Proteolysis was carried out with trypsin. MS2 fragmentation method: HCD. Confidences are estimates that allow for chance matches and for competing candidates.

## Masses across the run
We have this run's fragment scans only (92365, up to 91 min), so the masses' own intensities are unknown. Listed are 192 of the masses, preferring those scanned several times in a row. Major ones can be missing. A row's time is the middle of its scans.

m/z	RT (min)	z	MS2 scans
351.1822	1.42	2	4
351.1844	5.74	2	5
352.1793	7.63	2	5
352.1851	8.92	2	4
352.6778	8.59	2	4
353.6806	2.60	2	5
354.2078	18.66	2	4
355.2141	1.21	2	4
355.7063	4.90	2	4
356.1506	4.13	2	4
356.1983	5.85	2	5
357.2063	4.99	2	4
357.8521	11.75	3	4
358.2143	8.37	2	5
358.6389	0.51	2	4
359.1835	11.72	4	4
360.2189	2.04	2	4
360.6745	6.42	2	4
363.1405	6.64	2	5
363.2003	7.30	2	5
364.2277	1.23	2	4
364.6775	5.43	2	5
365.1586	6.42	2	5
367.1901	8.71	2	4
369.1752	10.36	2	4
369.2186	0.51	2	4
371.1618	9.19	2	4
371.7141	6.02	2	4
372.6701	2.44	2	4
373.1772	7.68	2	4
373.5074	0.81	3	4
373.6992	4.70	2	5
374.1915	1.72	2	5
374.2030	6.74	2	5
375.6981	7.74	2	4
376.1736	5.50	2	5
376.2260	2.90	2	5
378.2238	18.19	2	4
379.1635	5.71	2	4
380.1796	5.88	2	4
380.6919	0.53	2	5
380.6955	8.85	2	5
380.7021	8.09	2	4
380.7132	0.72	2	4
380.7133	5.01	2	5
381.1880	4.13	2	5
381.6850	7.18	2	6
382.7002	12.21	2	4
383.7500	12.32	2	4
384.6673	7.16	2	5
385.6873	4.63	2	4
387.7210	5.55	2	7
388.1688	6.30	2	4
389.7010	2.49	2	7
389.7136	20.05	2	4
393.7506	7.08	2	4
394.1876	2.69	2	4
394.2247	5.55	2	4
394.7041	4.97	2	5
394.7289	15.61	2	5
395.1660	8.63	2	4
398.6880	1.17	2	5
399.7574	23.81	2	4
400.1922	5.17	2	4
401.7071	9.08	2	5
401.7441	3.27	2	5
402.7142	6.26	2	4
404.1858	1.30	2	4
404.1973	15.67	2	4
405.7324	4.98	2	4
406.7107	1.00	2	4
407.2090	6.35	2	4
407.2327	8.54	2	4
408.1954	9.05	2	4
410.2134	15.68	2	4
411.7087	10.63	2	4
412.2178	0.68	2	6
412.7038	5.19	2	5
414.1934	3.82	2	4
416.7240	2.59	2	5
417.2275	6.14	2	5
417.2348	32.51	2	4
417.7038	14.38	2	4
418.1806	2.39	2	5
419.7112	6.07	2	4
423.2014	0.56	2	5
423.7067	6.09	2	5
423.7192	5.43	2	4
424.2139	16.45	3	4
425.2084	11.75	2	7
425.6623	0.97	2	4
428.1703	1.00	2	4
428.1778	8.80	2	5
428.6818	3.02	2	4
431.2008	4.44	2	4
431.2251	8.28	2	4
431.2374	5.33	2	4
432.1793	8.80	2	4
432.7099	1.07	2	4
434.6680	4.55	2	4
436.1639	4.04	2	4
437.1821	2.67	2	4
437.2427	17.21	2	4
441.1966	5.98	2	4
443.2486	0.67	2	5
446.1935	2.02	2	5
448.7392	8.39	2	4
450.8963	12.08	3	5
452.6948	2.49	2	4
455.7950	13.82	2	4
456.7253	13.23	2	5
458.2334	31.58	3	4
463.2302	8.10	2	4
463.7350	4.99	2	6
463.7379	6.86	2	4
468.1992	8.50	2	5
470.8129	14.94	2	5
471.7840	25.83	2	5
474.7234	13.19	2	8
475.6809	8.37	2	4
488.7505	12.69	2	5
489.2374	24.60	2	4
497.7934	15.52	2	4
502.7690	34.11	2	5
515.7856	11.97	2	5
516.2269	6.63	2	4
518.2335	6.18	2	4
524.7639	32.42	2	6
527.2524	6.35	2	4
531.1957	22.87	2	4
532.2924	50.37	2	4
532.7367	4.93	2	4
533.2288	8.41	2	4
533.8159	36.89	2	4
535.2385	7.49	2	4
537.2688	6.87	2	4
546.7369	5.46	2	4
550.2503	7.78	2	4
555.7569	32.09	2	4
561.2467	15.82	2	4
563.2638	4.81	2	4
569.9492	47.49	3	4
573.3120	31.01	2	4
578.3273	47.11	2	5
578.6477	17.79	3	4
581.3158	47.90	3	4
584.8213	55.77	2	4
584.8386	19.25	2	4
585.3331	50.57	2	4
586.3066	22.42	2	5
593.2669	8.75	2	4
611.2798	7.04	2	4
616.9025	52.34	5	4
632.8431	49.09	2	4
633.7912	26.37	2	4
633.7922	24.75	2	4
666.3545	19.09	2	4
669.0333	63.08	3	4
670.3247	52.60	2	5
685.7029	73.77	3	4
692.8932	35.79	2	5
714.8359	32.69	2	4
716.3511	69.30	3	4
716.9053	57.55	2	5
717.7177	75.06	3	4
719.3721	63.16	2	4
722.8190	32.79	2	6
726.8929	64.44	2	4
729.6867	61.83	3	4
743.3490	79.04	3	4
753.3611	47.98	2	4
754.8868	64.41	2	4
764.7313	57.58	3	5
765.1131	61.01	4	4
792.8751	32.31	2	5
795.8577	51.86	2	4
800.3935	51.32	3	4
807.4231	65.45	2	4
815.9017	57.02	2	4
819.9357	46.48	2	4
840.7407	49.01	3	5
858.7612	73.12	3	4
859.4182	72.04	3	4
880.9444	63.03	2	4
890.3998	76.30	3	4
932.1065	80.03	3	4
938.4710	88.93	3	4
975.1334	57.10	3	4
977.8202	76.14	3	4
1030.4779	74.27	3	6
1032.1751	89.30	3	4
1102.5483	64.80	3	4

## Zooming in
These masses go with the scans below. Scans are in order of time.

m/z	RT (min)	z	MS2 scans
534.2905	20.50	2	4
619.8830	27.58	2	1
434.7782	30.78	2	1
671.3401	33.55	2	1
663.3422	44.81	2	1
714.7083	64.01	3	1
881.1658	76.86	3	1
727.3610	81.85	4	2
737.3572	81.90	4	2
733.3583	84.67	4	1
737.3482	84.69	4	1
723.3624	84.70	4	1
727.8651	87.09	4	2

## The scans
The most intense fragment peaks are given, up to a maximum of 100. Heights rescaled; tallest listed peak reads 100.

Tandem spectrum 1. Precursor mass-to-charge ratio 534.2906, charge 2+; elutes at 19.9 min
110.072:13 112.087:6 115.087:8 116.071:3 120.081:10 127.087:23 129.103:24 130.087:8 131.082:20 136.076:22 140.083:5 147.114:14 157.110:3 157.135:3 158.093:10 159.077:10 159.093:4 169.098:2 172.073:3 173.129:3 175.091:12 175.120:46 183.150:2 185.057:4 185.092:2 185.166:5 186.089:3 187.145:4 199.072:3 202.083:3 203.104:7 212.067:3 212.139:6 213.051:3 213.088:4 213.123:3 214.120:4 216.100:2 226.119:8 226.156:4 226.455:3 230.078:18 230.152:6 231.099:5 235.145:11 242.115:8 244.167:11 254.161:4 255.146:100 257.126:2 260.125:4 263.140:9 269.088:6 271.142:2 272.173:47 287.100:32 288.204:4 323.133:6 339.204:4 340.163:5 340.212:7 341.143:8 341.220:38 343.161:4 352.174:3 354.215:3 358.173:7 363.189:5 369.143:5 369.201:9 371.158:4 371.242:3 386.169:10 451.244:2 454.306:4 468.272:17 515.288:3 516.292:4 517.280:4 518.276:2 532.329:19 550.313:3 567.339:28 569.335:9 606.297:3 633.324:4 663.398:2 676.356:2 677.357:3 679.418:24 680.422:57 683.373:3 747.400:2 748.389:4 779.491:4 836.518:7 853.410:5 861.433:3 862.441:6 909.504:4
Interpreted peaks:
147.114  y1 +K
244.167  y2 +P
341.220  y3 +P
454.306  y4 +L
679.418  y6 +PQ
340.212  y6 2+
909.504  y8 +TE
159.077  b2 +SA
260.125  b3 +T
129.103  y1-H2O
130.087  y1-NH3
226.156  y2-H2O
242.115  b3-H2O
371.158  b4-H2O
131.082  a2
Putative peptide: SATEPQLPPK
Confidence: confident, 99%

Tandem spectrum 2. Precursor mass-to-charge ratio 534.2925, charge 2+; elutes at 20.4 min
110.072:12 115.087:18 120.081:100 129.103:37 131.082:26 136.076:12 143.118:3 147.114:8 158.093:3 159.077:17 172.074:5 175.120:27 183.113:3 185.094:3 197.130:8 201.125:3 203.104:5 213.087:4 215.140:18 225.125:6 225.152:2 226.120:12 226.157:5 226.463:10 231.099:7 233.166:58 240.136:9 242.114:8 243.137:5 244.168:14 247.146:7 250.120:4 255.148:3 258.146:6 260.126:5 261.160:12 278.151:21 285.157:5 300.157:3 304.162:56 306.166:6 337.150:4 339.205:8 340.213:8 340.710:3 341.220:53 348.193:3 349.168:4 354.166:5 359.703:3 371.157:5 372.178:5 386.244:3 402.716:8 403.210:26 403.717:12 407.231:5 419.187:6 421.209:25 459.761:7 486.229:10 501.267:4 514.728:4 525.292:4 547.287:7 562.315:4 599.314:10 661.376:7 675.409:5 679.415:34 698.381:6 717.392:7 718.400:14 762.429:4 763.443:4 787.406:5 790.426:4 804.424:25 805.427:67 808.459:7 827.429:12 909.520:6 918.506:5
Same precursor as scan 1. The peaks in common include that scan's b2, b3, y1, y2, y3, y6, y6 2+ and y8.
Interpreted peaks:
147.114  y1 +K
244.168  y2 +P
341.220  y3 +P
679.415  y6 +PQL
340.213  y6 2+
808.459  y7 +E
909.520  y8 +T
159.077  b2 +SA
260.126  b3 +T
486.229  b5 +EP
129.103  y1-H2O
226.157  y2-H2O
242.114  b3-H2O
371.157  b4-H2O
131.082  a2
525.292  p-H2O 2+
339.205  PQL internal
Putative peptide: SATEPQLPPK
Confidence: confident, 99%
Probable co-eluting peptide: FLSGLKDER (2+, m/z 532.79): y1 175.120, b2 261.160, y2 304.162, b3 348.193, y4 547.287, y6 717.392, y7 804.424

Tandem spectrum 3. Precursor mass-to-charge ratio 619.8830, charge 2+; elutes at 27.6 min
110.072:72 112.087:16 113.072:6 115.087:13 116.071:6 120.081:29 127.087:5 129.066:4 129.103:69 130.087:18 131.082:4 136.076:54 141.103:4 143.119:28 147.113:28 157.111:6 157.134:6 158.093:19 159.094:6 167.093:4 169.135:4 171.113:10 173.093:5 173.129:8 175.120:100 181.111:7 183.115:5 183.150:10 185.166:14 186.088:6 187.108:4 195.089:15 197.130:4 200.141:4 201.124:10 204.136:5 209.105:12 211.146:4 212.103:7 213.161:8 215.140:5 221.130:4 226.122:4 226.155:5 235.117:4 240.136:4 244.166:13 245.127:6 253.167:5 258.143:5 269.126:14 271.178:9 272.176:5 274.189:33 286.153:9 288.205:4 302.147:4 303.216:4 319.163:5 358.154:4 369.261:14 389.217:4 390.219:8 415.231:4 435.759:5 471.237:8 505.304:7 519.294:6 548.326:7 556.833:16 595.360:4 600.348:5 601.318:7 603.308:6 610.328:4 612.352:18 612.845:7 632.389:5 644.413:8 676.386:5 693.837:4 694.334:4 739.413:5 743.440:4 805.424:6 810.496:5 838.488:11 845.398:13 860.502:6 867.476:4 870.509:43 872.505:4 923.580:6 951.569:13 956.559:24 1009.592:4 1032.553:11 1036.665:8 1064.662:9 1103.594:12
Interpreted peaks:
175.120  y1 +R
288.205  y2 +L
644.413  y6
870.509  y8 +PE
435.759  y8 2+
213.161  b2 +VL
369.261  b3 +R
595.360  b5 +PE
739.413  b7 +GS
838.488  b8 +V
951.569  b9 +I
1064.662  b10 +L
157.111  y1-H2O
158.093  y1-NH3
271.178  y2-NH3
1009.592  y9-NH3
185.166  a2
1036.665  a10
112.087  imm R-NH3
Putative peptide: VLRPEGSVILR
Confidence: confident, 99%

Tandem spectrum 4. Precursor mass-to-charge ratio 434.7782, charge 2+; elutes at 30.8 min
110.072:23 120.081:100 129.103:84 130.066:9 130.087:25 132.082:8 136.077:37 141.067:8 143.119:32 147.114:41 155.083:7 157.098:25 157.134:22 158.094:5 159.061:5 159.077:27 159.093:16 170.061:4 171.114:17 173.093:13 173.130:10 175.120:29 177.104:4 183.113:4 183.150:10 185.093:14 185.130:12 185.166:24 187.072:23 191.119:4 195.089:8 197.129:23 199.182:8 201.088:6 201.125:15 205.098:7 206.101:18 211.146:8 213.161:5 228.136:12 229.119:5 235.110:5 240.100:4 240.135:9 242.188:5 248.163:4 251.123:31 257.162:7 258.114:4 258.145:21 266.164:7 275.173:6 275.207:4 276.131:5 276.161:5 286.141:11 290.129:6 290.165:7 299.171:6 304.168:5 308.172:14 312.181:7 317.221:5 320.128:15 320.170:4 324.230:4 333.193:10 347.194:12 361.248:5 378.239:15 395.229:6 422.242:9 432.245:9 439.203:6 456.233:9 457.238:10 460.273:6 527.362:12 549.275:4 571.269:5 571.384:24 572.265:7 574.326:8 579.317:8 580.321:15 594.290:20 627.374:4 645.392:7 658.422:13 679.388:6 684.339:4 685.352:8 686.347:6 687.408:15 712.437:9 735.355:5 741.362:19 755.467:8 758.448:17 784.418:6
Interpreted peaks:
147.114  y1 +K
248.163  y2 +T
361.248  y3 +L
571.384  y5 +PI
658.422  y6 +S
755.467  y7 +P
378.239  y7 2+
211.146  b2 +IP
395.229  b4 +SP
129.103  y1-H2O
130.087  y1-NH3
183.150  a2
Putative peptide: IPSPILTK
Confidence: probable, 90%
Probable co-eluting peptide: GVANPLGIK (2+, m/z 434.77): b2 157.098, b3 228.136, y3 317.221, y5 527.362, y7 712.437

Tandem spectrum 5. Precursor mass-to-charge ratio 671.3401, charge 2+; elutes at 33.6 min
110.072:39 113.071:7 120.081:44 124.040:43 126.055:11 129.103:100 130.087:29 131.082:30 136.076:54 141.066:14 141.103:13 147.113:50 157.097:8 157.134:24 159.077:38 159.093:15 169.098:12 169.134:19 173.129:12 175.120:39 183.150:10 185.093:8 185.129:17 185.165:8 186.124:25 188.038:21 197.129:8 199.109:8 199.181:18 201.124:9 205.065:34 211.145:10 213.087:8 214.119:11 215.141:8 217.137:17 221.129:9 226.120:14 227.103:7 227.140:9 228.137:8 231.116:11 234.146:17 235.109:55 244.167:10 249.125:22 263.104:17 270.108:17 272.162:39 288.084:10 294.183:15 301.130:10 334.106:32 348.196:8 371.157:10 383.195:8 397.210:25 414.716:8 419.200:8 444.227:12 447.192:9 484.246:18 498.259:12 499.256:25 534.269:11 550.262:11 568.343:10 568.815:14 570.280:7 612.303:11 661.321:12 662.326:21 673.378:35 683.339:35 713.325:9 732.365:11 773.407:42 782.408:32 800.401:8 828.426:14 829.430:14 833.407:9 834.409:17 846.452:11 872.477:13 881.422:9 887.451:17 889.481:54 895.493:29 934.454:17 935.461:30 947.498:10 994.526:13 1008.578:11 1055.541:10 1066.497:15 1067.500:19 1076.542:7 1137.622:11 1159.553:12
Interpreted peaks:
147.113  y1 +K
234.146  y2 +S
397.210  y3 +Y
484.246  y4 +S
612.303  y5 +Q
683.339  y6 +A
782.408  y7 +V
895.493  y8 +L
1008.578  y9 +L
1137.622  y10 +E
205.065  b2 +GM[Oxidation]
334.106  b3 +E
447.192  b4 +L
129.103  y1-H2O
130.087  y1-NH3
383.195  y7-NH3 2+
141.066  b2-CH4SO
270.108  b3-CH4SO
419.200  a4
136.076  imm Y
Putative peptide: GM[Oxidation]ELLVAQSYSK
Confidence: confident, 99%
Probable co-eluting peptide: DFETAIQHYSK (2+, m/z 669.82): b2 263.104, y4 534.269, y5 662.326, y7 846.452, y8 947.498, y9 1076.542

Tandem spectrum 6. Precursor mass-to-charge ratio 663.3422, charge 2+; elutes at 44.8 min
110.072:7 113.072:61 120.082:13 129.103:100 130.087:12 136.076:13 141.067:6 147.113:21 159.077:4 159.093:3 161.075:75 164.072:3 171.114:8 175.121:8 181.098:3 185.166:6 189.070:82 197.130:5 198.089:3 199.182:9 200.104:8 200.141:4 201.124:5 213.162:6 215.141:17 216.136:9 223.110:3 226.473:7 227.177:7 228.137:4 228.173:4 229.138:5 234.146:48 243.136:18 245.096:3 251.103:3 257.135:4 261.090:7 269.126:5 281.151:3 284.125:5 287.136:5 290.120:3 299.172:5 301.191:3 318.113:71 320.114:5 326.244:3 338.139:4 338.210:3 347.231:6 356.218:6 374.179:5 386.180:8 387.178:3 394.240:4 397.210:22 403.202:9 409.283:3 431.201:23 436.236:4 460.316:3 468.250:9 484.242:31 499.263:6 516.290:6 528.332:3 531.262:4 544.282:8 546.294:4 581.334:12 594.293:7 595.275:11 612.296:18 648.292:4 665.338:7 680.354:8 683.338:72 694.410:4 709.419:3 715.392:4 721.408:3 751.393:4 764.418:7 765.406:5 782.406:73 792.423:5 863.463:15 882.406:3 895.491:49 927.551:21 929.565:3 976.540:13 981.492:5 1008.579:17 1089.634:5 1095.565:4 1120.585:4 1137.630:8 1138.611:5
Against scan 5, the neutral mass is about 16.00 Da lighter. Recurring here: that scan's y2, y3, y4, y5, y6, y7, y8 and y9. Moved by the same mass: scan 5's b2 to 189.070, b3 to 318.113, b4 to 431.201.
Interpreted peaks:
147.113  y1 +K
234.146  y2 +S
397.210  y3 +Y
484.242  y4 +S
612.296  y5 +Q
683.338  y6 +A
782.406  y7 +V
895.491  y8 +L
1008.579  y9 +L
189.070  b2 +GM
318.113  b3 +E
431.201  b4 +L
544.282  b5 +L
129.103  y1-H2O
130.087  y1-NH3
216.136  y2-H2O
594.293  y5-H2O
595.275  y5-NH3
1120.585  y10-NH3
161.075  a2
290.120  a3
403.202  a4
516.290  a5
171.114  VA internal
185.166  LV-CO internal
199.182  LL-CO internal
200.104  AQ internal
213.162  LV internal
215.141  EL-CO internal
223.110  SY-CO internal
227.177  LL internal
243.136  EL internal
251.103  SY internal
261.090  ME internal
269.126  AQS-H2O internal
287.136  AQS internal
299.172  VAQ internal
326.244  LLV internal
338.139  SYS internal
338.210  ELL-H2O internal
356.218  ELL internal
374.179  MEL internal
136.076  imm Y
Putative peptide: GMELLVAQSYSK
Confidence: confident, 99%

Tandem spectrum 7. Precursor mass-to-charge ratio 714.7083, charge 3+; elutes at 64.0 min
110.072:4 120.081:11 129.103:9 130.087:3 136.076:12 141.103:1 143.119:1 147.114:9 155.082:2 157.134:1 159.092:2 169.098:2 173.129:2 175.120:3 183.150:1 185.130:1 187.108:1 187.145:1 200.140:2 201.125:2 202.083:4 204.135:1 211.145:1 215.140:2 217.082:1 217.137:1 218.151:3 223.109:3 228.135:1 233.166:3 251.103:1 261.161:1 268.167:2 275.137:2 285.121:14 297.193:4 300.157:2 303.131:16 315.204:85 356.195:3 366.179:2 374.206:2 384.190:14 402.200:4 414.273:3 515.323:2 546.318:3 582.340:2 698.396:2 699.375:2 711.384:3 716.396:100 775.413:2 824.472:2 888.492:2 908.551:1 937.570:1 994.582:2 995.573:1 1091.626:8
Interpreted peaks:
147.114  y1 +K
204.135  y2 +G
582.340  y6
711.384  y7 +E
356.195  y7 2+
824.472  y8 +I
994.582  y10 +GL
1091.626  y11 +P
546.318  y11 2+
251.103  b2 +YS
129.103  y1-H2O
130.087  y1-NH3
187.108  y2-NH3
223.109  a2
110.072  imm H
136.076  imm Y
Putative peptide: YSSEATLADLPGLIEGAHLGK
Confidence: probable, 90%

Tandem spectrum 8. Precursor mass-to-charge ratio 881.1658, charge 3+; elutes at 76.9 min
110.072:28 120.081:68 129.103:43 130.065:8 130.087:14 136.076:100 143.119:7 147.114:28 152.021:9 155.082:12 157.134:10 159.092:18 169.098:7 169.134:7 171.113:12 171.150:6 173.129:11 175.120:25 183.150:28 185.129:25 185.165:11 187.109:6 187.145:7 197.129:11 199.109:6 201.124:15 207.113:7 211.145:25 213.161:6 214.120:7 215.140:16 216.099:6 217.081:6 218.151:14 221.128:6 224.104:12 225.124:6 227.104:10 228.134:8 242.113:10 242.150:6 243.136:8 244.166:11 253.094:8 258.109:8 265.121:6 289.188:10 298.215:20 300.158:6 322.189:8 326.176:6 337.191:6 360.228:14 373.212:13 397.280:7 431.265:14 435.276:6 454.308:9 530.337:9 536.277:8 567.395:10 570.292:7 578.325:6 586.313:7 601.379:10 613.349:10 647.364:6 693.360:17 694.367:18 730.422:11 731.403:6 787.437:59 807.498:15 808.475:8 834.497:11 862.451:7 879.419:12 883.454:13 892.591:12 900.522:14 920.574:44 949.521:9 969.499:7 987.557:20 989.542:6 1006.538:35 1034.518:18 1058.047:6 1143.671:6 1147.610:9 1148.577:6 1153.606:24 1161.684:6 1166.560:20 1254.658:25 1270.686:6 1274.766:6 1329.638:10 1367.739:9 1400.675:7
Interpreted peaks:
175.120  y1 +R
322.189  y2 +F
435.276  y3 +I
834.497  y7
949.521  y8 +D
1006.538  y9 +G
1153.606  y10 +F
1254.658  y11 +T
1367.739  y12 +L
807.498  b9
920.574  b10 +L
1161.684  b13 +PGS
1274.766  b14 +L
1143.671  b13-H2O
214.120  AAA internal
224.104  PGS-H2O internal
228.134  GVA internal
242.113  PGS internal
242.150  VAA internal
298.215  LAI internal
120.081  imm F
Putative peptide: LRPGVAAAALPGSLLTFGDTNLAIFR
Confidence: probable, 90%

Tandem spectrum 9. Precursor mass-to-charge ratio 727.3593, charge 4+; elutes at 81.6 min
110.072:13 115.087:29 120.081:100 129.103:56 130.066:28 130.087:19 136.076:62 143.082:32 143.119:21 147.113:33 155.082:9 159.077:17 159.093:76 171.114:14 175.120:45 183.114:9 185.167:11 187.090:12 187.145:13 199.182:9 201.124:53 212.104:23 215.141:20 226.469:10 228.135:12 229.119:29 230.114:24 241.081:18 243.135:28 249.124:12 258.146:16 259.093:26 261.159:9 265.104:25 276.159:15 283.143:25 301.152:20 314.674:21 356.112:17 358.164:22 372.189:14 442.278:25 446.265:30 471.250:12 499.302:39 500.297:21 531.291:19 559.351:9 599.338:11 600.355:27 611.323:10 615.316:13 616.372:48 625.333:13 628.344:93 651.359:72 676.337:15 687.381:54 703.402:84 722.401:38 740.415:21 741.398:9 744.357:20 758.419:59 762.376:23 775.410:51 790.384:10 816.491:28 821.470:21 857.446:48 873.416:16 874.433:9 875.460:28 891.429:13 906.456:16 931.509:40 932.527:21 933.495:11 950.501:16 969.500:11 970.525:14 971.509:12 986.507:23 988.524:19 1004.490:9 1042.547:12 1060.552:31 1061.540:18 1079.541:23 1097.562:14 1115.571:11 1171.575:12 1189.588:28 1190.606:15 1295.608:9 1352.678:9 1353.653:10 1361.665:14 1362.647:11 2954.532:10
Interpreted peaks: none
Putative peptide: no reliable match

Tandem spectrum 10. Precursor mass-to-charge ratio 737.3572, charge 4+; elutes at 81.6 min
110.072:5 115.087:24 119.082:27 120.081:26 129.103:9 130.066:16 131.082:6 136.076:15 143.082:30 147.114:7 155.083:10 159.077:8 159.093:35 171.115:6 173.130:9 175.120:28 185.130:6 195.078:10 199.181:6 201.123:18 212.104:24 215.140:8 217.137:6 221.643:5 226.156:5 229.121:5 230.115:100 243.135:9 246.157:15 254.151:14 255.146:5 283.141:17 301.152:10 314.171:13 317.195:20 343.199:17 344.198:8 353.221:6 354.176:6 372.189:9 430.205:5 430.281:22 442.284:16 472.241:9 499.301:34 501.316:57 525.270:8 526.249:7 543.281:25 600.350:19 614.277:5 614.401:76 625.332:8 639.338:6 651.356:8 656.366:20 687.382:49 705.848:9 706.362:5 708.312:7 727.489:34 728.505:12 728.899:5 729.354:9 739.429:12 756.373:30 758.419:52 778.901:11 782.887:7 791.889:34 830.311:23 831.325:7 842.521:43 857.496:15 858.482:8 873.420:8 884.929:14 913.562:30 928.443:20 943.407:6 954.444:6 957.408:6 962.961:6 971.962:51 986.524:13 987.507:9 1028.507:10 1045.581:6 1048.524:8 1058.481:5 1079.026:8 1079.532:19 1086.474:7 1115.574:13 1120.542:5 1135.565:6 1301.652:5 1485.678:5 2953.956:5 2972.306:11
Interpreted peaks: none
Putative peptide: no confident match

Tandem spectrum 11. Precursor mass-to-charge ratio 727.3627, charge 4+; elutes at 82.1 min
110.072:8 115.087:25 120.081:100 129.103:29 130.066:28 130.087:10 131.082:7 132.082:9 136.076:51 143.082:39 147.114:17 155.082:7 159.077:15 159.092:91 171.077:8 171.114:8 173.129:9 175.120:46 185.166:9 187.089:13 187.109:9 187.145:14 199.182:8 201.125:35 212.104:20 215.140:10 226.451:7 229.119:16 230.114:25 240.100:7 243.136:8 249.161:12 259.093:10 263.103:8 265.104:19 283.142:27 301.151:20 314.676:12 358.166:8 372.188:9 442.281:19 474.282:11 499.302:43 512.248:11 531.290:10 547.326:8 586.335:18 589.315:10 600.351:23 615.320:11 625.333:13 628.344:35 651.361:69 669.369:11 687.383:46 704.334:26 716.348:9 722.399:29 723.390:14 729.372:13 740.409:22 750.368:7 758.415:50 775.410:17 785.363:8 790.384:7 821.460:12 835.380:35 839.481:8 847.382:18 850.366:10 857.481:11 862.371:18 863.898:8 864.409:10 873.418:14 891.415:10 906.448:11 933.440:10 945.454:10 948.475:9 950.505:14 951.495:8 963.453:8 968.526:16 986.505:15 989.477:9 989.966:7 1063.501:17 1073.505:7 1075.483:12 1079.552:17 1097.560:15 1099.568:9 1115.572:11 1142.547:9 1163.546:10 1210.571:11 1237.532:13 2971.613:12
Interpreted peaks: none
Putative peptide: not identified

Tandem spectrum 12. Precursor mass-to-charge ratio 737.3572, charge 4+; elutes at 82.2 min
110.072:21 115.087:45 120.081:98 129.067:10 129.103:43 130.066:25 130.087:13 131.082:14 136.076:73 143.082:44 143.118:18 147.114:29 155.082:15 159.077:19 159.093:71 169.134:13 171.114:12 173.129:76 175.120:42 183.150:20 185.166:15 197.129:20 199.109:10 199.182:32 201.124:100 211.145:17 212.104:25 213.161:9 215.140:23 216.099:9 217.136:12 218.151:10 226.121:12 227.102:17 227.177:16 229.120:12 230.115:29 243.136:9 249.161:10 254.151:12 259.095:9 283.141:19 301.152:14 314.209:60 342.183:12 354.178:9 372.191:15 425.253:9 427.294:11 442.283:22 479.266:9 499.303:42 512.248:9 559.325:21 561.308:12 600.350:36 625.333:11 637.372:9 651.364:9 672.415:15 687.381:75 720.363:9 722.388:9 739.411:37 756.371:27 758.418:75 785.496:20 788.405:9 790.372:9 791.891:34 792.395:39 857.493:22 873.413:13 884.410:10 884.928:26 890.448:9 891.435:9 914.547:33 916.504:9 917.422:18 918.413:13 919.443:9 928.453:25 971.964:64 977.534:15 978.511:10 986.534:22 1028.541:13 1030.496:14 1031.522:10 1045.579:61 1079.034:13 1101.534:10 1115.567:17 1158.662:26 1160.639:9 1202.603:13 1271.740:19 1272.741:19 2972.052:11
Interpreted peaks:
175.120  y1 +R
442.283  y4 +PGI
499.303  y5 +G
600.350  y6 +T
687.381  y7 +S
758.418  y8 +A
857.493  y9 +V
986.534  y10 +E
756.371  y15 2+
791.891  y16 2+ +A
884.928  y17 2+ +W
928.453  y18 2+ +S
971.964  y19 2+ +S
1079.034  y21 2+ +TL
143.082  b2 +AA
230.115  b3 +S
301.152  b4 +A
372.191  b5 +A
790.372  b9
891.435  b10 +T
425.253  y4-NH3
919.443  y18-H2O 2+
212.104  b3-H2O
283.141  b4-H2O
354.178  b5-H2O
512.248  b7-H2O
625.333  b8-H2O
873.413  b10-H2O
115.087  a2
159.093  imm W
792.395  y16 2+ isotope
Putative peptide: AASAAGTIM[Oxidation]TLSSWATSSVEEVASTGPGIR + a sodium ion in place of a proton (+21.982 Da) (site open)
Confidence: probable, 90%

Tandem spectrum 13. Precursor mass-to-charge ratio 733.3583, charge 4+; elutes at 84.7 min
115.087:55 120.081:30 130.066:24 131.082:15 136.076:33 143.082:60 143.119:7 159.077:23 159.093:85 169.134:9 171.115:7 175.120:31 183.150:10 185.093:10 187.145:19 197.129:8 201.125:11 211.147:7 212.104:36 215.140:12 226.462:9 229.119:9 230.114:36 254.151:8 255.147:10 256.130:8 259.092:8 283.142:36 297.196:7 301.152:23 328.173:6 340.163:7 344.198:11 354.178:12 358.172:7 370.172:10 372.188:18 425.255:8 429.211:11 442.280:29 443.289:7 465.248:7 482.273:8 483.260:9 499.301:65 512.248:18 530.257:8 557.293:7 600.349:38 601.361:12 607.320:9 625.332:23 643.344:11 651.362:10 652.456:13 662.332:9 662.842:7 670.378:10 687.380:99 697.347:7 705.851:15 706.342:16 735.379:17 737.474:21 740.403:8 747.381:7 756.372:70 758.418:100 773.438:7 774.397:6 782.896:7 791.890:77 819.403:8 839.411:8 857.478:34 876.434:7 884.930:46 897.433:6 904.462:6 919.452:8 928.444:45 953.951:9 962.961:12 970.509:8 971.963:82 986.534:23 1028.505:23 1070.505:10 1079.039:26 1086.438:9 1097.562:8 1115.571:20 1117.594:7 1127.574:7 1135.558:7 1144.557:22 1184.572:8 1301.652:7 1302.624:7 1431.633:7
Relative to scan 12, the neutral mass is about 16.00 Da lighter. The peaks in common include scan 12's y8, y10, y15 2+, y16 2+, y17 2+, y18 2+, y19 2+ and y21 2+.
Interpreted peaks:
175.120  y1 +R
442.280  y4 +PGI
499.301  y5 +G
600.349  y6 +T
687.380  y7 +S
344.198  y7 2+
758.418  y8 +A
986.534  y10 +EV
662.332  y13 2+ +SVE[Cation:Na]
705.851  y14 2+ +S
756.372  y15 2+ +T
791.890  y16 2+ +A
884.930  y17 2+ +W
928.444  y18 2+ +S
971.963  y19 2+ +S
1028.505  y20 2+ +L
1079.039  y21 2+ +T
1144.557  y22 2+ +M
143.082  b2 +AA
230.114  b3 +S
301.152  b4 +A
372.188  b5 +A
429.211  b6 +G
530.257  b7 +T
643.344  b8 +I
425.255  y4-NH3
482.273  y5-NH3
740.403  y8-H2O
962.961  y19-H2O 2+
212.104  b3-H2O
283.142  b4-H2O
354.178  b5-H2O
512.248  b7-H2O
625.332  b8-H2O
970.509  b11-H2O
115.087  a2
131.082  AS-CO internal
143.119  VA-CO internal
159.077  AS internal
171.115  VA internal
187.145  TI-CO internal
197.129  TI-H2O internal
201.125  LS internal
215.140  TI internal
229.119  EV internal
256.130  TGP internal
159.093  imm W
Putative peptide: AASAAGTIMTLSSWATSSVEEVASTGPGIR, carrying a sodium ion in place of a proton (+21.982 Da) at an undetermined site
Confidence: probable, 90%

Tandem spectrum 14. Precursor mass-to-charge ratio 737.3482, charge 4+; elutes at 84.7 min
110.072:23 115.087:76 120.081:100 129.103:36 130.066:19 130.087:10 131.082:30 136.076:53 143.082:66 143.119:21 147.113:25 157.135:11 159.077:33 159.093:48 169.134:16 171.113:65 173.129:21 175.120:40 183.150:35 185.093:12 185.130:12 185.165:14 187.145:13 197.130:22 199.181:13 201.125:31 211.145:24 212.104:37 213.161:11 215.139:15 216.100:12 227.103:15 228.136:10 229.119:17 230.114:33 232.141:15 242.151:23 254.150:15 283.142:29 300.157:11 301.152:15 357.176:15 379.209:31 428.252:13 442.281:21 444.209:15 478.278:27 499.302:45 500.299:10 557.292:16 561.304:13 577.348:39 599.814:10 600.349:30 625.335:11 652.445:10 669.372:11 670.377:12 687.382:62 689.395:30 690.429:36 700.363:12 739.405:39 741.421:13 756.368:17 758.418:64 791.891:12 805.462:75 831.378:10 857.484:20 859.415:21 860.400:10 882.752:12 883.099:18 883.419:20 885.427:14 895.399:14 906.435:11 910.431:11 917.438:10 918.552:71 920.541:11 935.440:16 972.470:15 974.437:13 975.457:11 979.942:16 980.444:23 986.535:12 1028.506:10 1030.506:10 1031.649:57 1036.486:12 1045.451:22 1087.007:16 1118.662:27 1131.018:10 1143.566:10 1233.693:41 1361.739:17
Interpreted peaks:
175.120  y1 +R
442.281  y4 +PGI
499.302  y5 +G
600.349  y6 +T
687.382  y7 +S
758.418  y8 +A
857.484  y9 +V
986.535  y10 +E
979.942  y19 2+
1036.486  y20 2+ +L
1087.007  y21 2+ +T
143.082  b2 +AA
230.114  b3 +S
301.152  b4 +A
669.372  y7-H2O
212.104  b3-H2O
283.142  b4-H2O
625.335  b8-H2O
756.368  b9-H2O
115.087  a2
300.157  EVA internal
159.093  imm W
980.444  y19 2+ isotope
Putative peptide: AASAAGTIMTLSSWATSSVEEVASTGPGIR plus a calcium ion in place of two protons (+37.947 Da), site not determined
Confidence: possible, 40%

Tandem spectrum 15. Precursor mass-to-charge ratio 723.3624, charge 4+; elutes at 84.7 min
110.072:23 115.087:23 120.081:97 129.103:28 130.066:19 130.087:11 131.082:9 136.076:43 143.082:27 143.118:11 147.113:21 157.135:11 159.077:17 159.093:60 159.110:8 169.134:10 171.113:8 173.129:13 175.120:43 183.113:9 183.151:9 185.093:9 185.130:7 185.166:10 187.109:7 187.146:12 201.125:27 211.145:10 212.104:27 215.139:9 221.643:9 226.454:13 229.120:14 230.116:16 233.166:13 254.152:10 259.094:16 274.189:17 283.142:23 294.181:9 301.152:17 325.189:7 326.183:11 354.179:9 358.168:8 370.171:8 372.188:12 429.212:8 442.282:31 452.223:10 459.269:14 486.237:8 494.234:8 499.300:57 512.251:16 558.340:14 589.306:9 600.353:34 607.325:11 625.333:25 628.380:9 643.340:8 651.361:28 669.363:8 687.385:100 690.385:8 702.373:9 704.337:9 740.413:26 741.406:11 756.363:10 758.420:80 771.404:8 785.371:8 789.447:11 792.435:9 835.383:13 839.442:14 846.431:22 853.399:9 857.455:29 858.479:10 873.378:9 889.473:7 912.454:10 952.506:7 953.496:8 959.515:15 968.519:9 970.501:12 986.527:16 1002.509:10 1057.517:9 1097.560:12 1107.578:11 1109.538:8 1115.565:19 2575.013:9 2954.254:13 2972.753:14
Against scan 13, the neutral mass is about 39.98 Da lighter. Shared peaks include scan 13's b6, y1, y4, y5, y6, y7, y8 and y10.
Interpreted peaks:
175.120  y1 +R
442.282  y4 +PGI
221.643  y4 2+
499.300  y5 +G
600.353  y6 +T
687.385  y7 +S
758.420  y8 +A
986.527  y10 +EV
1115.565  y11 +E
143.082  b2 +AA
230.116  b3 +S
301.152  b4 +A
372.188  b5 +A
429.212  b6 +G
512.251  b7 +T[Dehydrated]
625.333  b8 +I
756.363  b9 +M
970.501  b11 +TL
1057.517  b12 +S
669.363  y7-H2O
740.413  y8-H2O
968.519  y10-H2O
1097.560  y11-H2O
212.104  b3-H2O
283.142  b4-H2O
354.179  b5-H2O
494.234  b7-H2O
607.325  b8-H2O
952.506  b11-H2O
115.087  a2
131.082  AS-CO internal
143.118  VA-CO internal
159.077  AS internal
171.113  VA internal
173.129  LS-CO internal
183.113  LS-H2O internal
187.109  SV internal
187.146  TL-CO internal
201.125  LS internal
215.139  TL internal
229.120  VE internal
254.152  GT[Dehydrated]I internal
259.094  EE internal
325.189  AGT[Dehydrated]I internal
459.269  IMTL internal
159.093  imm W
Putative peptide: AASAAGT[Dehydrated]IMTLSSWATSSVEEVASTGPGIR
Confidence: likely, 80%

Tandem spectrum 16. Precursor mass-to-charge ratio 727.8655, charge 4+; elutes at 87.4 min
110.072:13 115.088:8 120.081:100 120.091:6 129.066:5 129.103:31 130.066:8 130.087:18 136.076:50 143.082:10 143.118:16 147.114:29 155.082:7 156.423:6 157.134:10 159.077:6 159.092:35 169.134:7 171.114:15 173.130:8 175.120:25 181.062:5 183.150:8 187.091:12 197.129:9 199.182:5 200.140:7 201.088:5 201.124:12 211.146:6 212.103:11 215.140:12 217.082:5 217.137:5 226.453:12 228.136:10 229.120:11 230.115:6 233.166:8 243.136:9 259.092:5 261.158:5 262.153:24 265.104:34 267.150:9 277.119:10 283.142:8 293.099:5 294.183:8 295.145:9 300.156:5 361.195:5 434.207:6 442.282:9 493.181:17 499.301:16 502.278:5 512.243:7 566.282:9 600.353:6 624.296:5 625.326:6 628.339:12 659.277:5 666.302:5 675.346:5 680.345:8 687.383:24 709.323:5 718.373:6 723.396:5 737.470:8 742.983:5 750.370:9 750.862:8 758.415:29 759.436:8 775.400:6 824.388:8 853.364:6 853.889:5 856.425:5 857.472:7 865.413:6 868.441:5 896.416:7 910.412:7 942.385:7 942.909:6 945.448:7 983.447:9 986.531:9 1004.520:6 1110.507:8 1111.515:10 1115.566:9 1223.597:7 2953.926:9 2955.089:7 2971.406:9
Compared with scan 13, the neutral mass is about 21.97 Da lighter. Shared peaks include scan 13's b3, y1, y4, y5, y6, y7, y8 and y10.
Interpreted peaks:
175.120  y1 +R
442.282  y4 +PGI
499.301  y5 +G
600.353  y6 +T
687.383  y7 +S
758.415  y8 +A
986.531  y10 +EV
1115.566  y11 +E
143.082  b2 +AA
230.115  b3 +S
212.103  b3-H2O
283.142  b4-H2O
512.243  b7-H2O
115.088  a2
300.156  EVA internal
159.092  imm W
Putative peptide: AASAAGTIMTLSSWATSSVEEVASTGPGIR
Confidence: probable, 90%

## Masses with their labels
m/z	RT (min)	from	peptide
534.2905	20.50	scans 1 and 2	SATEPQLPPK
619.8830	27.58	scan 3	VLRPEGSVILR
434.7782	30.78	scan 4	IPSPILTK
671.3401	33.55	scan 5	GM[Oxidation]ELLVAQSYSK
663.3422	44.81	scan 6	GMELLVAQSYSK
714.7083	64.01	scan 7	YSSEATLADLPGLIEGAHLGK
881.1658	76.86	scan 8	LRPGVAAAALPGSLLTFGDTNLAIFR
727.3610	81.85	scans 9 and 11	unknown
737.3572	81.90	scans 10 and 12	AASAAGTIM[Oxidation]TLSSWATSSVEEVASTGPGIR with a sodium ion in place of a proton (+21.982 Da); the site is not settled
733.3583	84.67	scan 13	AASAAGTIMTLSSWATSSVEEVASTGPGIR + a sodium ion in place of a proton (+21.982 Da) (site open)
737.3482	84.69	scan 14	AASAAGTIMTLSSWATSSVEEVASTGPGIR + a calcium ion in place of two protons (+37.947 Da) (site open) (only a guess)
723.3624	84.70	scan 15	AASAAGT[Dehydrated]IMTLSSWATSSVEEVASTGPGIR (uncertain)
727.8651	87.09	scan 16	AASAAGTIMTLSSWATSSVEEVASTGPGIR